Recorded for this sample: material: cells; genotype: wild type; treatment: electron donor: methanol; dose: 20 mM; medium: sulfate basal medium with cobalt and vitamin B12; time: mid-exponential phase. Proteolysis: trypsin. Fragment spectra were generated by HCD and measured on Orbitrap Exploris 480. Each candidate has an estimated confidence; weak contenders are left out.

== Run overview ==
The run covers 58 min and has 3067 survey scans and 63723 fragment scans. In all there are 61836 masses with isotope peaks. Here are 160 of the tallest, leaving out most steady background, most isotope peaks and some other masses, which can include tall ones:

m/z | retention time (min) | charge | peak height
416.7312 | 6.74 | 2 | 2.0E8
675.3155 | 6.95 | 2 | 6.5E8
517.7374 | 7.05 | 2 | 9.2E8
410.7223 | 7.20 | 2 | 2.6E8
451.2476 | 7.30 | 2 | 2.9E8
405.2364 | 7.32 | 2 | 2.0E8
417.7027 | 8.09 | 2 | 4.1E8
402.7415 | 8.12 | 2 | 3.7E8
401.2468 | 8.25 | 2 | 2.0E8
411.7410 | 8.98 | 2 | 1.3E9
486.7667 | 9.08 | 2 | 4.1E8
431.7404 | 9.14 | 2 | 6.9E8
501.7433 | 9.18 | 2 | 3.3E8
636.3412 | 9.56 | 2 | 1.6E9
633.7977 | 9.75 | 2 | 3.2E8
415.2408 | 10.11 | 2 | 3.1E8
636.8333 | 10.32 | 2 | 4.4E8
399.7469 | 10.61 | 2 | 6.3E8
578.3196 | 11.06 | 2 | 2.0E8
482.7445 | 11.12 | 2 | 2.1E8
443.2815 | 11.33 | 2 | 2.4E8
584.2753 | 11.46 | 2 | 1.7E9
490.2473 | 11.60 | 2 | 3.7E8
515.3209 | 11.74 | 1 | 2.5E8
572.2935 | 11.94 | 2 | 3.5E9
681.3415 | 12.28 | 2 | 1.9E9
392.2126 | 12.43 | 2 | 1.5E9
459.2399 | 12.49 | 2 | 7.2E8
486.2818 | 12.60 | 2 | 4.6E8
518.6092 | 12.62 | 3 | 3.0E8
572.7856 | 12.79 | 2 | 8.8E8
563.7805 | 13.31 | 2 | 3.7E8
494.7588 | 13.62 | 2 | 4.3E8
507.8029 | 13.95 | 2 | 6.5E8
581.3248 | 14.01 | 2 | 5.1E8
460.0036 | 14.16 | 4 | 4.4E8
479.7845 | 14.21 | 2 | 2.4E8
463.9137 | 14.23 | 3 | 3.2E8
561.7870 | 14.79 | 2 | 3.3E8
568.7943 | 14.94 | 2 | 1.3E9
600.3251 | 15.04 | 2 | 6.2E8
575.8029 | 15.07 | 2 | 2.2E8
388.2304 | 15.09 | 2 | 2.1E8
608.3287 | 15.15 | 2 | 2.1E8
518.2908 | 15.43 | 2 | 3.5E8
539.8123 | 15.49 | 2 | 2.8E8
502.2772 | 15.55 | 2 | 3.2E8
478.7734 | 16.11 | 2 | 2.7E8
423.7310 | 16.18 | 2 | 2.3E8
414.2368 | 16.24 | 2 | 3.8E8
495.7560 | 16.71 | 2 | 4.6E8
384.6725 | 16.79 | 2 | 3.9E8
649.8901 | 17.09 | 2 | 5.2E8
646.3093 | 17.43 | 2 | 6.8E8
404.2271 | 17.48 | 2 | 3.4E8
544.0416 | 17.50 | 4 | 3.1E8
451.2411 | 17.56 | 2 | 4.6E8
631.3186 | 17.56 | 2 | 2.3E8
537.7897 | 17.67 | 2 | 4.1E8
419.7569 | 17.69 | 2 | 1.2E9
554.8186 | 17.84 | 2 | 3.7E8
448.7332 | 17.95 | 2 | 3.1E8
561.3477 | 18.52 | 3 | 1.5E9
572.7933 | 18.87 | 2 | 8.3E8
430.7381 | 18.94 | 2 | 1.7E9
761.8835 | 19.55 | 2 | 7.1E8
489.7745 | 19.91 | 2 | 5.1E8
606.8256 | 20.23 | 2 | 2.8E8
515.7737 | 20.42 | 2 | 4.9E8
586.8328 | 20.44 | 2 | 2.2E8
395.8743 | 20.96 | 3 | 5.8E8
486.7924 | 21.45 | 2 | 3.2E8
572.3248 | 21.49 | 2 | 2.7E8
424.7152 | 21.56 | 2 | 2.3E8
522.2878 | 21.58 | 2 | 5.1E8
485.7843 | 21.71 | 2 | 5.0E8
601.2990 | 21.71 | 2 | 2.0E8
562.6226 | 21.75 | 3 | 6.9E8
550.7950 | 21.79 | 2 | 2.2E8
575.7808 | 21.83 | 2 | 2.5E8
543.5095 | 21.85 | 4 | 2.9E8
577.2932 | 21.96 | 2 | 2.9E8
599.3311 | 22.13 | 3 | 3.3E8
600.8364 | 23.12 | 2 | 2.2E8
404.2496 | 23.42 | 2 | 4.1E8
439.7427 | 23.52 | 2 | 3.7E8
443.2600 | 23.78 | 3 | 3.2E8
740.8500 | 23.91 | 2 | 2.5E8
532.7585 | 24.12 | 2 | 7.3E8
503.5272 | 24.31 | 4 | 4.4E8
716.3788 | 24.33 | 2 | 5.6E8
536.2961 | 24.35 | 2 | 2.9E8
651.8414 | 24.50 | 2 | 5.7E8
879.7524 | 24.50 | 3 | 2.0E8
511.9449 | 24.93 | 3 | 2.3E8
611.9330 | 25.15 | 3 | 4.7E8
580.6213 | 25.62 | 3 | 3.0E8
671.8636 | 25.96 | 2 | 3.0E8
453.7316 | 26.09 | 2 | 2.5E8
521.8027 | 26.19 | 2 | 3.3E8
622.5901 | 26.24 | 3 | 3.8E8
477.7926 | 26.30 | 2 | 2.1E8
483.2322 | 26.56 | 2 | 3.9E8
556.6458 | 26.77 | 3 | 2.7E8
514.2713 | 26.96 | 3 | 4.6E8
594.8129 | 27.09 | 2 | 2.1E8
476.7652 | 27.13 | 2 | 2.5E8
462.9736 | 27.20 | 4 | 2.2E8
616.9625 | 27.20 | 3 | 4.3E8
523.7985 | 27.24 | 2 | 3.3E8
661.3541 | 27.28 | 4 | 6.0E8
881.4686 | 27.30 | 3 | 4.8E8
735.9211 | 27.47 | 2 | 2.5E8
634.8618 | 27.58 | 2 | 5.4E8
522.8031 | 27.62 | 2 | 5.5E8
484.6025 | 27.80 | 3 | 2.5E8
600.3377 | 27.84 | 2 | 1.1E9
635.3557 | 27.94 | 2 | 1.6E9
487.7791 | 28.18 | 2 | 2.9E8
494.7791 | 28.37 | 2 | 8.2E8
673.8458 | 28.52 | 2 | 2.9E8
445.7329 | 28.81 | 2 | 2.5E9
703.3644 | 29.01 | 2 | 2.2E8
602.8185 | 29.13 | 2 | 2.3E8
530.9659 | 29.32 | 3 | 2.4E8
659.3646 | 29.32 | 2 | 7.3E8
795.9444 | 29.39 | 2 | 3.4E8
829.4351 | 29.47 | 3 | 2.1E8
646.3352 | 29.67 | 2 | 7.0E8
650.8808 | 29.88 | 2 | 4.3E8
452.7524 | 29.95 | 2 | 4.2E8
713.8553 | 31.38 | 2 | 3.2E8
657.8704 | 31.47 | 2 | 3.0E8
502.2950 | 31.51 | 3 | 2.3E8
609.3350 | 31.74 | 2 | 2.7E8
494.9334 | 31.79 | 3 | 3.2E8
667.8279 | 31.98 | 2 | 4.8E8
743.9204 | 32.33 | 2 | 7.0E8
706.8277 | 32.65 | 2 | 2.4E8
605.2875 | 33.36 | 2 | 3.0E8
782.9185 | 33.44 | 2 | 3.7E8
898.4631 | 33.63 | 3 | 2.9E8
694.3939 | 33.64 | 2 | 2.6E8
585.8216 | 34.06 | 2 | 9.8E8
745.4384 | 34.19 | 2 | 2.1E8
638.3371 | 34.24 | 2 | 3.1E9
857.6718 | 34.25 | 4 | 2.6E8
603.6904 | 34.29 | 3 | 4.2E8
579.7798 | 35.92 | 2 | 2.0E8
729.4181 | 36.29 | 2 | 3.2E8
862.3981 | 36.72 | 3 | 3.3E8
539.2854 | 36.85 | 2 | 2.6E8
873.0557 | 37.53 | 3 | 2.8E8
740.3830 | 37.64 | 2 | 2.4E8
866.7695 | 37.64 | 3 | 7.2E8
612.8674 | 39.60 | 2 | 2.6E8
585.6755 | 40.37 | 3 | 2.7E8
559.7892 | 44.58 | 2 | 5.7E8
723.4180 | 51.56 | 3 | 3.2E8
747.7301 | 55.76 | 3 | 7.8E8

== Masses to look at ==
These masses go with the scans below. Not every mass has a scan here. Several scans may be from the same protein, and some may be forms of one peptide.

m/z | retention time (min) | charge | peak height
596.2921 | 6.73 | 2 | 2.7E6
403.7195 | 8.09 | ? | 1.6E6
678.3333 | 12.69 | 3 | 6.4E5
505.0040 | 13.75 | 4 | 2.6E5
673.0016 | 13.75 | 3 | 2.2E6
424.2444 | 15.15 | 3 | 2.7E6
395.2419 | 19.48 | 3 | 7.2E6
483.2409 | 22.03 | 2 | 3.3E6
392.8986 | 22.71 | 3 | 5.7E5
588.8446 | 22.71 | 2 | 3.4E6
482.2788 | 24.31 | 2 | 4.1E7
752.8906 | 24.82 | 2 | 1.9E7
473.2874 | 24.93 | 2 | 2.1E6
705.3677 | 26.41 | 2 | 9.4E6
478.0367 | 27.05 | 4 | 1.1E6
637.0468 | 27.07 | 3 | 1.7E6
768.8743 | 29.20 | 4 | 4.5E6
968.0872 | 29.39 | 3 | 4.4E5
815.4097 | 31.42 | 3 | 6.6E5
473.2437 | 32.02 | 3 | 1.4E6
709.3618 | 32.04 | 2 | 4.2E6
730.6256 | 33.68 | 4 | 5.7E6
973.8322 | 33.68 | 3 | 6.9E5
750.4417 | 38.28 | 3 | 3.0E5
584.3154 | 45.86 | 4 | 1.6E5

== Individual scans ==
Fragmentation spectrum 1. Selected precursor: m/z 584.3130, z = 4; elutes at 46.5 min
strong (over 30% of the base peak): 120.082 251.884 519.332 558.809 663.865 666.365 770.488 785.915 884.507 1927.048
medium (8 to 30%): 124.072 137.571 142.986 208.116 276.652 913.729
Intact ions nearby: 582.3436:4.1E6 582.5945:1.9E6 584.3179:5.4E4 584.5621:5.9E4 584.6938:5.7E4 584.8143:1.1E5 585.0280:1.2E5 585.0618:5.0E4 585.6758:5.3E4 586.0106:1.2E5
Interpretation: no peptide assigned

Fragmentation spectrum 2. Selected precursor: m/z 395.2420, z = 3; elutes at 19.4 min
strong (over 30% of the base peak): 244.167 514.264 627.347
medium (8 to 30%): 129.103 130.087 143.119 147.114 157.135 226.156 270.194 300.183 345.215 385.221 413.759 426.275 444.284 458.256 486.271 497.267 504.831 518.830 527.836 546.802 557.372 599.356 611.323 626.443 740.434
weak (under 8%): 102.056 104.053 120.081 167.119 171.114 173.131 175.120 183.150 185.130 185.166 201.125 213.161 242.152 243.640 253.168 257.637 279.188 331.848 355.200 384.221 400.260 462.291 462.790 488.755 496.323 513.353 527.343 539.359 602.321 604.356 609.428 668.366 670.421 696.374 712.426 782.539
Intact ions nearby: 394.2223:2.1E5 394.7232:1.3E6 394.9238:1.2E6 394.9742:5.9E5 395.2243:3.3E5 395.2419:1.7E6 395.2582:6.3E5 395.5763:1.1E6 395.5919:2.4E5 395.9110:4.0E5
Interpretation: LRDEILVTPK [99%]
Ions assigned:
m/z 514.264: b4+
m/z 244.167: y2+
m/z 627.347: b5+
m/z 557.372: y5+
m/z 345.215: y3+
m/z 444.284: y4+
m/z 147.114: y1+
m/z 129.103: y1-H2O+
m/z 486.271: a4+
m/z 426.275: y4-H2O+
m/z 130.087: y1-NH3+
m/z 740.434: b6+
m/z 599.356: a5+
m/z 385.221: b3+
m/z 270.194: b2+
m/z 226.156: y2-H2O+
m/z 253.168: b2-NH3+
m/z 213.161: int LV
m/z 201.125: int VT
m/z 185.166: int LV-CO
m/z 257.637: b4++
m/z 539.359: y5-H2O+
m/z 173.131: int VT-CO
m/z 279.188: y5++
m/z 102.056: imm(E)

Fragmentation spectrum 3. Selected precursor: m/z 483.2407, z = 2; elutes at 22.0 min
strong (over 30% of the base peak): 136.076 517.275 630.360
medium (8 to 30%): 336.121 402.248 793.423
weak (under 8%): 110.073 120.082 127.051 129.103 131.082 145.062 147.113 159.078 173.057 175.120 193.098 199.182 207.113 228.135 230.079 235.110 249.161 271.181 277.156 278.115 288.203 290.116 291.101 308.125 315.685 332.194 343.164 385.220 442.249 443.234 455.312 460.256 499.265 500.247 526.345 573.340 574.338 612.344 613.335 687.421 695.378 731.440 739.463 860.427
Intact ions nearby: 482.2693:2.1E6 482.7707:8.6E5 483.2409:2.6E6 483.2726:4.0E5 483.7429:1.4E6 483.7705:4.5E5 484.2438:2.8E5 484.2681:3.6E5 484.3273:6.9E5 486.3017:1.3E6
Interpretation: DGYIDNIR [99%]
Ions assigned:
m/z 136.076: imm(Y)
m/z 630.360: y5+
m/z 517.275: y4+
m/z 402.248: y3+
m/z 336.121: b3+
m/z 793.423: y6+
m/z 249.161: int YI-CO
m/z 175.120: y1+
m/z 145.062: a2+
m/z 173.057: b2+
m/z 500.247: y4-NH3+
m/z 308.125: a3+
m/z 613.335: y5-NH3+
m/z 288.203: y2+
m/z 271.181: y2-NH3+
m/z 228.135: int NI
m/z 343.164: int IDN
m/z 277.156: int YI
m/z 612.344: y5-H2O+
m/z 230.079: int DN
m/z 499.265: y4-H2O+
m/z 385.220: y3-NH3+
m/z 315.685: y5++

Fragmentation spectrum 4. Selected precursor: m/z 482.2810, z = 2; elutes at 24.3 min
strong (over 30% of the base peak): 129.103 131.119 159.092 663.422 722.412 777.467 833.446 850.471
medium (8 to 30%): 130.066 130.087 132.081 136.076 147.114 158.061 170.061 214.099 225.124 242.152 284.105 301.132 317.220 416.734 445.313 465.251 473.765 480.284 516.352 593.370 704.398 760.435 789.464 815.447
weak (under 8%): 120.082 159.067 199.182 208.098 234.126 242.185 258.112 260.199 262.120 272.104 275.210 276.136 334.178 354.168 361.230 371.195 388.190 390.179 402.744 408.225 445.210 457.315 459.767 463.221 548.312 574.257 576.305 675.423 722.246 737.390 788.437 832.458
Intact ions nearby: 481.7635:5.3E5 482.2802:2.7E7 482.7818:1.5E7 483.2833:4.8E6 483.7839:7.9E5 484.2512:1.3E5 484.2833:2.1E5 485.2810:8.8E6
Interpretation: LQELYGIK [99%]
Ions assigned:
m/z 722.412: y6+
m/z 833.446: y7-NH3+
m/z 850.471: y7+
m/z 129.103: y1-H2O+
m/z 242.152: b2+
m/z 473.765: prec-NH3++
m/z 480.284: y4+
m/z 147.114: y1+
m/z 317.220: y3+
m/z 593.370: y5+
m/z 416.734: y7-H2O++
m/z 225.124: b2-NH3+
m/z 704.398: y6-H2O+
m/z 130.087: y1-NH3+
m/z 136.076: imm(Y)
m/z 463.221: int ELYG
m/z 371.195: b3+
m/z 334.178: int LYG
m/z 242.185: y2-H2O+
m/z 260.199: y2+
m/z 258.112: int QE
m/z 354.168: b3-NH3+
m/z 832.458: y7-H2O+

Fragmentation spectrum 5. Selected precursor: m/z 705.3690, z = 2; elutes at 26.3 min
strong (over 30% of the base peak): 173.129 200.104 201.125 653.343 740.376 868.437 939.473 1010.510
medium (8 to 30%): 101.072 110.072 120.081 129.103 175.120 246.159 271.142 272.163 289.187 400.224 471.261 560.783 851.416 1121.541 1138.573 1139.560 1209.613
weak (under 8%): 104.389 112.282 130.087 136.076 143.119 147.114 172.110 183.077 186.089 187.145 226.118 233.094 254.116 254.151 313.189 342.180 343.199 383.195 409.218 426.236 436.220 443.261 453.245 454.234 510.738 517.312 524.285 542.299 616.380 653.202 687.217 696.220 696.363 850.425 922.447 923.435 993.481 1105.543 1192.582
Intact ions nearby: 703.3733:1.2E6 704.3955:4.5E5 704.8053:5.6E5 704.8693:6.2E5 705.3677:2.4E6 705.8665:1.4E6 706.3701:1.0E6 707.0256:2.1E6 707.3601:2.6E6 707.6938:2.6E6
Interpretation: SLAQAAQSPFYAR [99%]
Ions assigned:
m/z 1010.510: y9+
m/z 939.473: y8+
m/z 868.437: y7+
m/z 740.376: y6+
m/z 653.343: y5+
m/z 173.129: a2+
m/z 201.125: b2+
m/z 200.104: int AQ
m/z 1138.573: y10+
m/z 1209.613: y11+
m/z 271.142: int AQA
m/z 272.163: b3+
m/z 175.120: y1+
m/z 101.072: imm(Q)
m/z 560.783: y10-H2O++
m/z 851.416: y7-NH3+
m/z 120.081: imm(F)
m/z 471.261: b5+
m/z 246.159: y2+
m/z 400.224: b4+
m/z 1121.541: y10-NH3+
m/z 136.076: imm(Y)
m/z 409.218: y3+
m/z 922.447: y8-NH3+
m/z 993.481: y9-NH3+
m/z 453.245: b5-H2O+
m/z 454.234: b5-NH3+
m/z 254.151: b3-H2O+
m/z 542.299: b6+
m/z 443.261: a5+
m/z 850.425: y7-H2O+
m/z 696.363: prec-H2O++
m/z 1192.582: y11-NH3+
m/z 524.285: b6-H2O+
m/z 172.110: int AQ-CO
m/z 342.180: int AQAA
m/z 313.189: int LAQ
m/z 383.195: b4-NH3+

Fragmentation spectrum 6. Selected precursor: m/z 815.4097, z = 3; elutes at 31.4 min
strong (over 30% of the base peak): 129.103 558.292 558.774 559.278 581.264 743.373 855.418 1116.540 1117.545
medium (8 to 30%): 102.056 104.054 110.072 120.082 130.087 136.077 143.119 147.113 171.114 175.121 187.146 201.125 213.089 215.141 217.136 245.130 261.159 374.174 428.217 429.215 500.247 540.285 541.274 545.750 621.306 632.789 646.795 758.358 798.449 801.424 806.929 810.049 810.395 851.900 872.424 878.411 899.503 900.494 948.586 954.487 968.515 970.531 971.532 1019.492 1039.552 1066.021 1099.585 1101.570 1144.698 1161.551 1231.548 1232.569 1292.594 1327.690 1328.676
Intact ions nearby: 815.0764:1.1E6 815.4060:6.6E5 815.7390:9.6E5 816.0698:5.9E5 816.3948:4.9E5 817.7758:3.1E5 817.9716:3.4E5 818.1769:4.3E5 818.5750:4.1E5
Interpretation: QDLRDSYPDAMLALPHSEMVR [90%]
Ions assigned:
m/z 855.418: y7+
m/z 581.264: b10++
m/z 428.217: y7++
m/z 110.072: imm(H)
m/z 1039.552: y9+
m/z 1292.594: b11+
m/z 136.077: imm(Y)
m/z 646.795: b11++
m/z 968.515: y8+
m/z 102.056: imm(E)
m/z 1161.551: b10+
m/z 104.054: imm(M)
m/z 175.121: y1+
m/z 878.411: b7+
m/z 758.358: y6+
m/z 621.306: y5+
m/z 545.750: b9++
Another precursor seems to contribute: LKSAELADAAELDPFEGQPAENK, 3+, precursor 815.08. Ions: y1+ 147.113, y2+ 261.159, y5+ 558.292, y7+ 743.373, y8+ 872.424, b10+ 970.531, y9+ 1019.492, y10+ 1116.540, b13+ 1327.690

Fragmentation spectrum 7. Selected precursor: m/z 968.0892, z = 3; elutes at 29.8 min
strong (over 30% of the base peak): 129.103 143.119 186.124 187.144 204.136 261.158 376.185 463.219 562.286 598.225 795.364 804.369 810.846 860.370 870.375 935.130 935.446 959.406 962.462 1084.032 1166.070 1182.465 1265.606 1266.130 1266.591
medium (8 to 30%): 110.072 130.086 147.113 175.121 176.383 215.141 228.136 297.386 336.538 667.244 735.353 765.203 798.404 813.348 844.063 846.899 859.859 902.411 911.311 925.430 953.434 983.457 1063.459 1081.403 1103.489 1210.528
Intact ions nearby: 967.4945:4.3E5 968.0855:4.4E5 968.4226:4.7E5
Interpretation: unassigned

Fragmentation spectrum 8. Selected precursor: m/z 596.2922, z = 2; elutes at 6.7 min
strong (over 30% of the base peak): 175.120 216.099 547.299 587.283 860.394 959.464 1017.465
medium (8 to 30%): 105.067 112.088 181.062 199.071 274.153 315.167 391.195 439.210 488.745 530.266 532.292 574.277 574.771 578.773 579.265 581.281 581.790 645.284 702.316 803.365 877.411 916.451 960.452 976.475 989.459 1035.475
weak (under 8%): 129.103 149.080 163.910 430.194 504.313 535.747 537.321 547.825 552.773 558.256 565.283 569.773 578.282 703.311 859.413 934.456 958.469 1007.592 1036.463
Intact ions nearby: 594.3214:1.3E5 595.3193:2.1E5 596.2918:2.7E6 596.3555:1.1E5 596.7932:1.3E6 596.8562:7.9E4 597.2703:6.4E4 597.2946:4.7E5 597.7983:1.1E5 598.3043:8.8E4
Interpretation: SQVGTGDRSER [99%]
Ions assigned:
m/z 216.099: b2+
m/z 175.120: y1+
m/z 860.394: y8-NH3+
m/z 959.464: y9-NH3+
m/z 587.283: prec-H2O++
m/z 1017.465: b10+
m/z 547.299: y4+
m/z 488.745: y9++
m/z 702.316: y6-NH3+
m/z 315.167: b3+
m/z 877.411: y8+
m/z 803.365: y7-NH3+
m/z 530.266: b6+
m/z 976.475: y9+
m/z 391.195: y3+
m/z 439.210: y8++
m/z 645.284: b7+
m/z 112.088: imm(R-NH3)
m/z 199.071: b2-NH3+
m/z 552.773: y10++
m/z 859.413: y8-H2O+
m/z 958.469: y9-H2O+

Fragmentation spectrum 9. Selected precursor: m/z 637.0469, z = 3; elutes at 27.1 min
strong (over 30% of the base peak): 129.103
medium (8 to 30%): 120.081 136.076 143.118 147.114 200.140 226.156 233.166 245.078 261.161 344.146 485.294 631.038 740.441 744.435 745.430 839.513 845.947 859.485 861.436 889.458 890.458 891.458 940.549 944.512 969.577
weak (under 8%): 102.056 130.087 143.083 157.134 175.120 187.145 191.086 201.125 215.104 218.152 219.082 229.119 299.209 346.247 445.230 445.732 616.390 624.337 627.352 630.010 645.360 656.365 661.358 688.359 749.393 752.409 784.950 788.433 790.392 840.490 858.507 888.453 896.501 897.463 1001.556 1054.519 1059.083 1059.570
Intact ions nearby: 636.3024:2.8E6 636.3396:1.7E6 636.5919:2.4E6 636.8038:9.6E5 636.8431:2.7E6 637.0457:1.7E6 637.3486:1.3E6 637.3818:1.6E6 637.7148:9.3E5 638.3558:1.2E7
Relative to scan 2, the neutral mass is about 725.41 Da heavier. Recurring here: that scan's b5+ and b6+. Moved by the same mass: scan 2's y2+ to 969.577 (y8+ here).
Interpretation: LRDEILVTPKVELVER [90%]
Ions assigned:
m/z 969.577: y8+
m/z 485.294: y8++
m/z 745.430: b13-NH3++
m/z 744.435: y6+
m/z 839.513: b7+
m/z 859.485: b15-NH3++
m/z 940.549: b8+
m/z 631.038: prec-H2O+++
m/z 740.441: b6+
m/z 645.360: y5+
m/z 102.056: imm(E)
m/z 175.120: y1+
m/z 627.352: b5+

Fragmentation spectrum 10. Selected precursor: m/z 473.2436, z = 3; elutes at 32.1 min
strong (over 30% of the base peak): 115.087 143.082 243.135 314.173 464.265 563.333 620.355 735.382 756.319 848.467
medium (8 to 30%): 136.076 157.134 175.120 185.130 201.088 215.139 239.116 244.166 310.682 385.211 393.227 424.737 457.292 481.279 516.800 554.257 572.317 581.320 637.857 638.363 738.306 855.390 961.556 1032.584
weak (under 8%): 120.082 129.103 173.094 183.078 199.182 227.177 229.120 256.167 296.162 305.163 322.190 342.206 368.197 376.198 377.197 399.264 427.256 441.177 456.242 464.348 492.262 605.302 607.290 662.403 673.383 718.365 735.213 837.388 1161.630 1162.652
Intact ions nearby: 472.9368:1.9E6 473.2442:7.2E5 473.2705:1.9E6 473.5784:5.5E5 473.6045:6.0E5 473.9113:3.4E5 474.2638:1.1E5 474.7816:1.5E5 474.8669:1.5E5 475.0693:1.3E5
Interpretation: THSDLSDVVAAFR [99%]
Ions assigned:
m/z 464.265: y4+
m/z 314.173: int DVV
m/z 756.319: b7+
m/z 563.333: y5+
m/z 393.227: y3+
m/z 855.390: b8+
m/z 239.116: b2+
m/z 554.257: b5+
m/z 738.306: b7-H2O+
m/z 175.120: y1+
m/z 441.177: b4+
m/z 305.163: y2-NH3+
m/z 322.190: y2+
m/z 120.082: imm(F)
m/z 662.403: y6+
m/z 376.198: y3-NH3+
Another precursor seems to contribute: AALEALLDYGRPK, 3+, precursor 472.94. Ions: b2+ 143.082, y2+ 244.166, b3+ 256.167, b4+ 385.211, y4+ 457.292, y5+ 620.355, y6+ 735.382, y7+ 848.467, y8+ 961.556, y9+ 1032.584, y10+ 1161.630

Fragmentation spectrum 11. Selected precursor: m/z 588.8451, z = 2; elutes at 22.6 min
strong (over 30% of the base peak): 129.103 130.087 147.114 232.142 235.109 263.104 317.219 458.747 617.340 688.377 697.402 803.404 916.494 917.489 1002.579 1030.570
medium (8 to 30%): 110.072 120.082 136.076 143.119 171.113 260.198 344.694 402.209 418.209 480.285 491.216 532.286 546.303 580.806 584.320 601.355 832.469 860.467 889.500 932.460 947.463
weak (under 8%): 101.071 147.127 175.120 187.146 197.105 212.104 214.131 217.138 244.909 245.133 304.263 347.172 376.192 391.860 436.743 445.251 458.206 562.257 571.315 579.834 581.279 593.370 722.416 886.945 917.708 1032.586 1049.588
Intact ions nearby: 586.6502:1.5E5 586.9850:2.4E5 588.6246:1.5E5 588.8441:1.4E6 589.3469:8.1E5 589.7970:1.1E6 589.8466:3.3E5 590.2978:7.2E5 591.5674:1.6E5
Compared with scan 4, this peptide measures about 213.13 Da heavier. Recurring here: scan 4's y1+, y2+, y3+, y4+, y5+ and y6+. Shifted by that mass: scan 4's b3+ to 584.320 (b5+ here).
Interpretation: GRLQELYGIK [99%]
Ions assigned:
m/z 917.489: b8+
m/z 147.114: y1+
m/z 129.103: y1-H2O+
m/z 1002.579: a9+
m/z 130.087: y1-NH3+
m/z 1030.570: b9+
m/z 697.402: b6+
m/z 317.219: y3+
m/z 136.076: imm(Y)
m/z 860.467: b7+
m/z 584.320: b5+
m/z 832.469: y7-H2O+
m/z 260.198: y2+
m/z 480.285: y4+
m/z 889.500: a8+
m/z 593.370: y5+
m/z 197.105: b2-NH3+
m/z 722.416: y6+
m/z 101.071: imm(Q)
m/z 579.834: prec-H2O++
m/z 214.131: b2+
Another precursor seems to contribute: DFLDAAKADGR, 2+, precursor 589.80. Ions: y1+ 175.120, y2+ 232.142, b2+ 263.104, y3+ 347.172, y4+ 418.209, b4+ 491.216, y5+ 546.303, b5+ 562.257, y6+ 617.340, y7+ 688.377, y8+ 803.404, y9+ 916.494

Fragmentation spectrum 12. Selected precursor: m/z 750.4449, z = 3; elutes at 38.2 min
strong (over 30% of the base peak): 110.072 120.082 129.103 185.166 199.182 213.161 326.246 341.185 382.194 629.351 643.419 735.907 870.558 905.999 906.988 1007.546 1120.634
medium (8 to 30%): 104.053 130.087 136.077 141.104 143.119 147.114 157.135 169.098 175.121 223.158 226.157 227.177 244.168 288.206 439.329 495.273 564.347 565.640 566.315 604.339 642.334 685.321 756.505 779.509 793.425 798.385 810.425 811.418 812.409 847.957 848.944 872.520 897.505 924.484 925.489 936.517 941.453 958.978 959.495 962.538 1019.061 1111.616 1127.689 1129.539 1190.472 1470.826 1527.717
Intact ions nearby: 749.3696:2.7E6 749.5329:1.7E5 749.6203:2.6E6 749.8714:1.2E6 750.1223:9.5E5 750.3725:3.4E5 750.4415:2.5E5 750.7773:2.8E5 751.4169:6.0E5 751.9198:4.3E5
Interpretation: VLLLPKDPMDEKNILLEIR [99%]
Ions assigned:
m/z 905.999: y15++
m/z 213.161: b2+
m/z 326.246: b3+
m/z 735.907: y12++
m/z 185.166: a2+
m/z 643.419: y5+
m/z 341.185: int PKD
m/z 962.538: y16++
m/z 756.505: y6+
m/z 288.206: y2+
m/z 175.121: y1+
m/z 779.509: b7+
m/z 793.425: y13++
m/z 1127.689: y9+
m/z 104.053: imm(M)
m/z 564.347: y9++
m/z 439.329: b4+
Another precursor seems to contribute: MLHIAEFTADLIK, 2+, precursor 751.41. Ions: y1+ 147.114, b3+ 382.194, b5+ 566.315, y8+ 936.517, y9+ 1007.546, y10+ 1120.634, b10+ 1129.539

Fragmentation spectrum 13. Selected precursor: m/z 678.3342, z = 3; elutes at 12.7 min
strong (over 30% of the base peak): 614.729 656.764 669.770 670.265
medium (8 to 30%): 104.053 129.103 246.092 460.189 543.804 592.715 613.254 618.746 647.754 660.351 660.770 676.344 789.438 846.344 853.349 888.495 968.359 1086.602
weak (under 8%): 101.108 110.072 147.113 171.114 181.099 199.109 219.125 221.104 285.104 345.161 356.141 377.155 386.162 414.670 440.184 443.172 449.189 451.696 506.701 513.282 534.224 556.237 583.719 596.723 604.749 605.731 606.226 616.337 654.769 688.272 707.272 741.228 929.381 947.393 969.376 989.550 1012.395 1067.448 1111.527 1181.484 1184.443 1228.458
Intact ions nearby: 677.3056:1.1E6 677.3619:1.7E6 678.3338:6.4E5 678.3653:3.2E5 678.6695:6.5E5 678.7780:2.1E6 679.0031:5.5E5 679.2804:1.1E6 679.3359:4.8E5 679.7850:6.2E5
Interpretation: M(ox)HASSGTTGTPTVIYHTQK [99%]
Ions assigned:
m/z 670.265: b7-H2O+
m/z 1086.602: y9+
m/z 543.804: y9++
m/z 104.053: imm(M)
m/z 789.438: y6+
m/z 676.344: y5+
m/z 846.344: b9+
m/z 888.495: y7+
m/z 129.103: y1-H2O+
m/z 947.393: b10+
m/z 285.104: b2+
m/z 989.550: y8+
m/z 414.670: b9-H2O++
m/z 513.282: y4+
m/z 929.381: b10-H2O+
m/z 356.141: b3+
m/z 688.272: b7+
m/z 221.104: b2-CH4SO+
m/z 386.162: b8-H2O++
m/z 147.113: y1+
m/z 110.072: imm(H)
m/z 101.108: imm(K)
m/z 443.172: b4+

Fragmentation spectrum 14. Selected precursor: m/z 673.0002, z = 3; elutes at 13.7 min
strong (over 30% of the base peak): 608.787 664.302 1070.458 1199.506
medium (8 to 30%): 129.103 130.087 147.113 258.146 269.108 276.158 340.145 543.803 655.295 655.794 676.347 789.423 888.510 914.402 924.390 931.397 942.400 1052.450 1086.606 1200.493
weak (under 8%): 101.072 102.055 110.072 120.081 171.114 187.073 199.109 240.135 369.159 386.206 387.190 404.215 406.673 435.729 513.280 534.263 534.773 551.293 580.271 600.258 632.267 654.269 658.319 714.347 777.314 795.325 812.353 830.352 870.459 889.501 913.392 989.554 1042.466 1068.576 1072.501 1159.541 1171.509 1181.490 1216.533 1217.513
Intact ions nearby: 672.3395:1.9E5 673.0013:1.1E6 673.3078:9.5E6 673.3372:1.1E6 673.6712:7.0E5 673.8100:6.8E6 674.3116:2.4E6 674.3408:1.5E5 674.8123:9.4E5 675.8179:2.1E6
Against scan 13, the neutral mass is about 16.00 Da lighter. The peaks in common include scan 13's y1+, y4+, y5+, y6+, y8+, y9+ and y9++. Shifted by that mass: that scan's b2+ to 269.108, b3+ to 340.145, b9+ to 830.352, b10+ to 931.397.
Interpretation: MHASSGTTGTPTVIYHTQK [99%]
Ions assigned:
m/z 147.113: y1+
m/z 129.103: y1-H2O+
m/z 1086.606: y9+
m/z 543.803: y9++
m/z 258.146: y2-NH3+
m/z 269.108: b2+
m/z 676.347: y5+
m/z 789.423: y6+
m/z 130.087: y1-NH3+
m/z 931.397: b10+
m/z 340.145: b3+
m/z 830.352: b9+
m/z 913.392: b10-H2O+
m/z 989.554: y8+
m/z 513.280: y4+
m/z 101.072: imm(Q)
m/z 110.072: imm(H)
m/z 406.673: b9-H2O++
m/z 654.269: b7-H2O+
Another precursor seems to contribute: EGSSDRYFQEK, 2+, precursor 673.31. Ions: b2+ 187.073, y2+ 276.158, y3+ 404.215, b6+ 632.267, y5+ 714.347, b7+ 795.325, b8+ 942.400, b9+ 1070.458, y9+ 1159.541, b10+ 1199.506

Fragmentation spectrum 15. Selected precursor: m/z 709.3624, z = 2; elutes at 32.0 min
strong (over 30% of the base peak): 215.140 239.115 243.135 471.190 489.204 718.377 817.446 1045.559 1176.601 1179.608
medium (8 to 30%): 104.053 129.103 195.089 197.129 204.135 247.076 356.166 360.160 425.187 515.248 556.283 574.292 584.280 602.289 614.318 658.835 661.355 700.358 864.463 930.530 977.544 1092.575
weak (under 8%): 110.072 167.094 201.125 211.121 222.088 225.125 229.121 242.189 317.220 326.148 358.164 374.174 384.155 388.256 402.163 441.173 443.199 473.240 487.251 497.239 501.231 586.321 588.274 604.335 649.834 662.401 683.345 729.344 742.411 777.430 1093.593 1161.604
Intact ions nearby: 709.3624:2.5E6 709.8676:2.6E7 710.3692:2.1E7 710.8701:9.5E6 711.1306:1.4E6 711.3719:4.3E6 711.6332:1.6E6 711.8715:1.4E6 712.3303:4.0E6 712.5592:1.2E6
The same neutral mass as scan 10, in a different charge state and at about the same time. The peaks in common include scan 10's b2+, b4+ and y6+.
Interpretation: THSDLSDVVAAFR [99%]
Ions assigned:
m/z 1179.608: y11+
m/z 239.115: b2+
m/z 1092.575: y10+
m/z 700.358: prec-H2O++
m/z 864.463: y8+
m/z 658.835: y12++
m/z 977.544: y9+
m/z 110.072: imm(H)
m/z 211.121: a2+
m/z 662.401: y6+
m/z 441.173: b4+
m/z 1161.604: y11-H2O+
m/z 649.834: y12-H2O++
m/z 326.148: b3+
m/z 777.430: y7+
Another precursor seems to contribute: ELMDIVGGSEALKG, 2+, precursor 709.86. Ions: y2+ 204.135, b2+ 243.135, y3+ 317.220, b3+ 374.174, y4+ 388.256, b4+ 489.204, b5+ 602.289, y6+ 604.335, y7+ 661.355, y8+ 718.377, y9+ 817.446, y10+ 930.530, y11+ 1045.559, y12+ 1176.601

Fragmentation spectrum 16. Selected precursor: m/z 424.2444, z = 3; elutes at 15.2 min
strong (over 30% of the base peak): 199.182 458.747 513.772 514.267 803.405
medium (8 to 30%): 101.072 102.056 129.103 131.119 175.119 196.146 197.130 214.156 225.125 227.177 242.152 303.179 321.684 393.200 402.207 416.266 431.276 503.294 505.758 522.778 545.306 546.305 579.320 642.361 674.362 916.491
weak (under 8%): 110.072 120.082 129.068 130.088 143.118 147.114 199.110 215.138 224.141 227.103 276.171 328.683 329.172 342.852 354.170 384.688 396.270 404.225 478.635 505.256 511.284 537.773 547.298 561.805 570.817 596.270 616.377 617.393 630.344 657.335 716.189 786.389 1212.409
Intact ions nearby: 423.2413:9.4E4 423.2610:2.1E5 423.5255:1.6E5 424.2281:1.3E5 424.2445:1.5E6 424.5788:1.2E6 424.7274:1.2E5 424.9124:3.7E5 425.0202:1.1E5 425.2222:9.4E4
Interpretation: LLQIEQDKQR [99%]
Ions assigned:
m/z 514.267: y8-NH3++
m/z 513.772: y8-H2O++
m/z 199.182: a2+
m/z 803.405: y6+
m/z 458.747: y7++
m/z 916.491: y7+
m/z 579.320: y9++
m/z 522.778: y8++
m/z 674.362: y5+
m/z 214.156: int LQ-CO
m/z 393.200: y6-H2O++
m/z 431.276: y3+
m/z 546.305: y4+
m/z 242.152: int LQ
m/z 175.119: y1+
m/z 402.207: y6++
m/z 227.177: b2+
m/z 101.072: imm(Q)
m/z 102.056: imm(E)
m/z 303.179: y2+
m/z 328.683: y5-H2O++
m/z 329.172: y5-NH3++
m/z 657.335: y5-NH3+

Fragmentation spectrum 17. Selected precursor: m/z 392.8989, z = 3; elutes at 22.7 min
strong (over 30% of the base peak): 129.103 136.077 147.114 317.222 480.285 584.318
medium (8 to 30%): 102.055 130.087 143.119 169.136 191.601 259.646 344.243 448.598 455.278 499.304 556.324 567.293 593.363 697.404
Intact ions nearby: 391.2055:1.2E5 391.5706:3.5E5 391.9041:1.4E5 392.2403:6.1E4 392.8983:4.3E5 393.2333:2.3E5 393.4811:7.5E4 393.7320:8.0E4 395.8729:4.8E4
Same neutral mass as scan 11, at another charge and at about the same time. The peaks in common include scan 11's b5+, b6+, y1+, y3+, y4+ and y5+.
Interpretation: GRLQELYGIK [99%]
Ions assigned:
m/z 480.285: y4+
m/z 584.318: b5+
m/z 147.114: y1+
m/z 136.077: imm(Y)
m/z 317.222: y3+
m/z 129.103: y1-H2O+
m/z 567.293: b5-NH3+
m/z 455.278: b4+
m/z 556.324: a5+
m/z 130.087: y1-NH3+
m/z 102.055: imm(E)
m/z 593.363: y5+
m/z 697.404: b6+

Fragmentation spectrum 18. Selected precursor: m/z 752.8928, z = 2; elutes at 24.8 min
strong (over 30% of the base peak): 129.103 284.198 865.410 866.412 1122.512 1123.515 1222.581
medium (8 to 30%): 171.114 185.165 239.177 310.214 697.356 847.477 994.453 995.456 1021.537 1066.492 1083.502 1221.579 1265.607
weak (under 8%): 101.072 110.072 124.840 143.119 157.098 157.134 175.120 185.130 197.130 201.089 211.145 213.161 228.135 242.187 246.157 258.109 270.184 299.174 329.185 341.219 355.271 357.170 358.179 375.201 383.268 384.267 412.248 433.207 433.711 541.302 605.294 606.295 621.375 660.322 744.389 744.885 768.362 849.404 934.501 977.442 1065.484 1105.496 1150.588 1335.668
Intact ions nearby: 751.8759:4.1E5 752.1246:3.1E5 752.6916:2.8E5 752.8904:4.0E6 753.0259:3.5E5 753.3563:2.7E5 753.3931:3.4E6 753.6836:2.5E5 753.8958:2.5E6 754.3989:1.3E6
Interpretation: VALVGAEPYTEEAR [99%]
Ions assigned:
m/z 865.410: y7+
m/z 284.198: b3+
m/z 1122.512: y10+
m/z 171.114: b2+
m/z 994.453: y8+
m/z 1221.579: y11+
m/z 1065.484: y9+
m/z 143.119: a2+
m/z 355.271: a4+
m/z 175.120: y1+
m/z 228.135: int VGA
m/z 246.157: y2+
m/z 341.219: int ALVG
m/z 270.184: int LVG
m/z 383.268: b4+
m/z 375.201: y3+
m/z 1105.496: y10-NH3+
m/z 258.109: int GAE
m/z 433.207: y7++
m/z 605.294: y5+
m/z 768.362: y6+

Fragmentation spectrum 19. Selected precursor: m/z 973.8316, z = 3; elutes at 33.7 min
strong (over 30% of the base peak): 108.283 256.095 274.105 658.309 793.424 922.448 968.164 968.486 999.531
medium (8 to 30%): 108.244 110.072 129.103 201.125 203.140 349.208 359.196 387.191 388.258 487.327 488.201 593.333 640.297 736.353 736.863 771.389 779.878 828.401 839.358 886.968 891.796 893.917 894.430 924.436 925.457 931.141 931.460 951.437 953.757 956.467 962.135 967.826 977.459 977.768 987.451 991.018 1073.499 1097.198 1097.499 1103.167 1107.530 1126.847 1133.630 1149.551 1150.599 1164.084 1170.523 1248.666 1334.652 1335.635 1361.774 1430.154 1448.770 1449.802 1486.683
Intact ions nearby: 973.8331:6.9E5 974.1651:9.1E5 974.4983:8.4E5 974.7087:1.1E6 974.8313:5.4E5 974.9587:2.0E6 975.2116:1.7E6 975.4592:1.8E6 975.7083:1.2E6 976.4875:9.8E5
Interpretation: RFAEVGFDPESVHSLDDVGRIPFTTK [90%]
Ions assigned:
m/z 922.448: b8+
m/z 999.531: y18++
m/z 968.164: prec-NH3+++
m/z 793.424: y14++
m/z 967.826: prec-H2O+++
m/z 593.333: y5+
m/z 779.878: b14++
m/z 1448.770: y13+
m/z 1334.652: b12+
m/z 736.353: b13++
m/z 110.072: imm(H)
m/z 951.437: b17++
m/z 1164.084: b21++
m/z 991.018: y18-NH3++
m/z 201.125: int SL
m/z 129.103: y1-H2O+
m/z 349.208: y3+
m/z 1133.630: y10+
m/z 1248.666: y11+
m/z 893.917: b16++
m/z 1107.530: b20++

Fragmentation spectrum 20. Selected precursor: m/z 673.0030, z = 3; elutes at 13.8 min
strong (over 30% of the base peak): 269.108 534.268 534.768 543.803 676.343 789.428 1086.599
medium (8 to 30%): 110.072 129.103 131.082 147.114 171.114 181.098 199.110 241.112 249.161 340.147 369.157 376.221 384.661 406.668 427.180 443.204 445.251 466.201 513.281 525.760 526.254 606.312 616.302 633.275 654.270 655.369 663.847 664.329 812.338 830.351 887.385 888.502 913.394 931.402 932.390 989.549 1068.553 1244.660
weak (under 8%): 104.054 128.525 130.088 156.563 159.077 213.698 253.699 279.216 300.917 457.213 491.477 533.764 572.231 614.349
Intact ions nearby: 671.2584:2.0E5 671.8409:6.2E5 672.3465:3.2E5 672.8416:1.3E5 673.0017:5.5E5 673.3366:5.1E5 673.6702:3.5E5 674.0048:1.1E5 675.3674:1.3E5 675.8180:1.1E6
Same precursor as scan 14 and at about the same time. Recurring here: scan 14's b10+, y1+, y4+, y5+, y6+, y8+, y9+ and y9++.
Interpretation: MHASSGTTGTPTVIYHTQK [99%]
Ions assigned:
m/z 1086.599: y9+
m/z 543.803: y9++
m/z 269.108: b2+
m/z 789.428: y6+
m/z 676.343: y5+
m/z 888.502: y7+
m/z 340.147: b3+
m/z 989.549: y8+
m/z 931.402: b10+
m/z 830.351: b9+
m/z 110.072: imm(H)
m/z 513.281: y4+
m/z 913.394: b10-H2O+
m/z 199.110: int TP
m/z 129.103: y1-H2O+
m/z 812.338: b9-H2O+
m/z 466.201: b10++
m/z 147.114: y1+
m/z 376.221: y3+
m/z 654.270: b7-H2O+
m/z 181.098: int TP-H2O
m/z 406.668: b9-H2O++
m/z 241.112: a2+
m/z 171.114: int TP-CO
m/z 1244.660: y11+
m/z 427.180: b4+
m/z 131.082: int AS-CO
m/z 130.088: y1-NH3+
m/z 104.054: imm(M)
m/z 159.077: int AS

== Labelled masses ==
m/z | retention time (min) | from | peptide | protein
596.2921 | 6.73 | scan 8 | SQVGTGDRSER | prfA
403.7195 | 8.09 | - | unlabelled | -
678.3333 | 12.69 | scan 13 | M(ox)HASSGTTGTPTVIYHTQK | Phenylacetate-coenzyme A ligase (A0A4P6HLI3)
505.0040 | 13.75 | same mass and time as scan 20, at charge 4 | MHASSGTTGTPTVIYHTQK | Phenylacetate-coenzyme A ligase (A0A4P6HLI3)
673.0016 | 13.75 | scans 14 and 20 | MHASSGTTGTPTVIYHTQK | Phenylacetate-coenzyme A ligase (A0A4P6HLI3)
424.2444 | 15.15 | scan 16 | LLQIEQDKQR | prfA
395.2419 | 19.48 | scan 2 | LRDEILVTPK | Phenylacetate-coenzyme A ligase (A0A4P6HLI3)
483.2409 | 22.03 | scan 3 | DGYIDNIR | Phenylacetate-coenzyme A ligase (A0A4P6HLI3)
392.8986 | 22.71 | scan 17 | GRLQELYGIK | Phenylacetate-coenzyme A ligase (A0A4P6HLI3)
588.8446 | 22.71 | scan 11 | GRLQELYGIK | Phenylacetate-coenzyme A ligase (A0A4P6HLI3)
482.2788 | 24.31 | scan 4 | LQELYGIK | Phenylacetate-coenzyme A ligase (A0A4P6HLI3)
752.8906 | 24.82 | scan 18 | VALVGAEPYTEEAR | Phenylacetate-coenzyme A ligase (A0A4P6HLI3)
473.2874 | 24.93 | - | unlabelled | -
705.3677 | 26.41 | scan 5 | SLAQAAQSPFYAR | Phenylacetate-coenzyme A ligase (A0A4P6HLI3)
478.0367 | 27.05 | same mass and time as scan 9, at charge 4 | LRDEILVTPKVELVER | Phenylacetate-coenzyme A ligase (A0A4P6HLI3)
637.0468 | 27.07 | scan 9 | LRDEILVTPKVELVER | Phenylacetate-coenzyme A ligase (A0A4P6HLI3)
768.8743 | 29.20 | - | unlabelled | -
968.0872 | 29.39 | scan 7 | unlabelled | -
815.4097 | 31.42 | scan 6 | QDLRDSYPDAMLALPHSEMVR | Phenylacetate-coenzyme A ligase (A0A4P6HLI3)
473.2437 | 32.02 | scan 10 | THSDLSDVVAAFR | prfA
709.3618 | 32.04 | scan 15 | THSDLSDVVAAFR | prfA
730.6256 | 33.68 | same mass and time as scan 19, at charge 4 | RFAEVGFDPESVHSLDDVGRIPFTTK | Phenylacetate-coenzyme A ligase (A0A4P6HLI3)
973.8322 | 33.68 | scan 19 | RFAEVGFDPESVHSLDDVGRIPFTTK | Phenylacetate-coenzyme A ligase (A0A4P6HLI3)
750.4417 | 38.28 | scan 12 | VLLLPKDPMDEKNILLEIR | prfA
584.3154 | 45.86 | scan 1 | unlabelled | -

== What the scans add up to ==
- Scans 2, 3, 4, 5, 6, 9, 11, 13, 14, 17, 18, 19 and 20: 10 peptides of Phenylacetate-coenzyme A ligase (C3Y92_12505, A0A4P6HLI3, Solidesulfovibrio carbinolicus). These scans cover residues 26-104, 205-228, 362-369 and 397-412 of its 433 residues.
- Scans 8, 10, 12, 15 and 16: 4 peptides of Peptide chain release factor 1 (prfA, A0A4P6HP45, Solidesulfovibrio carbinolicus). These scans cover residues 37-49, 96-114, 275-284 and 293-303 of its 357 residues.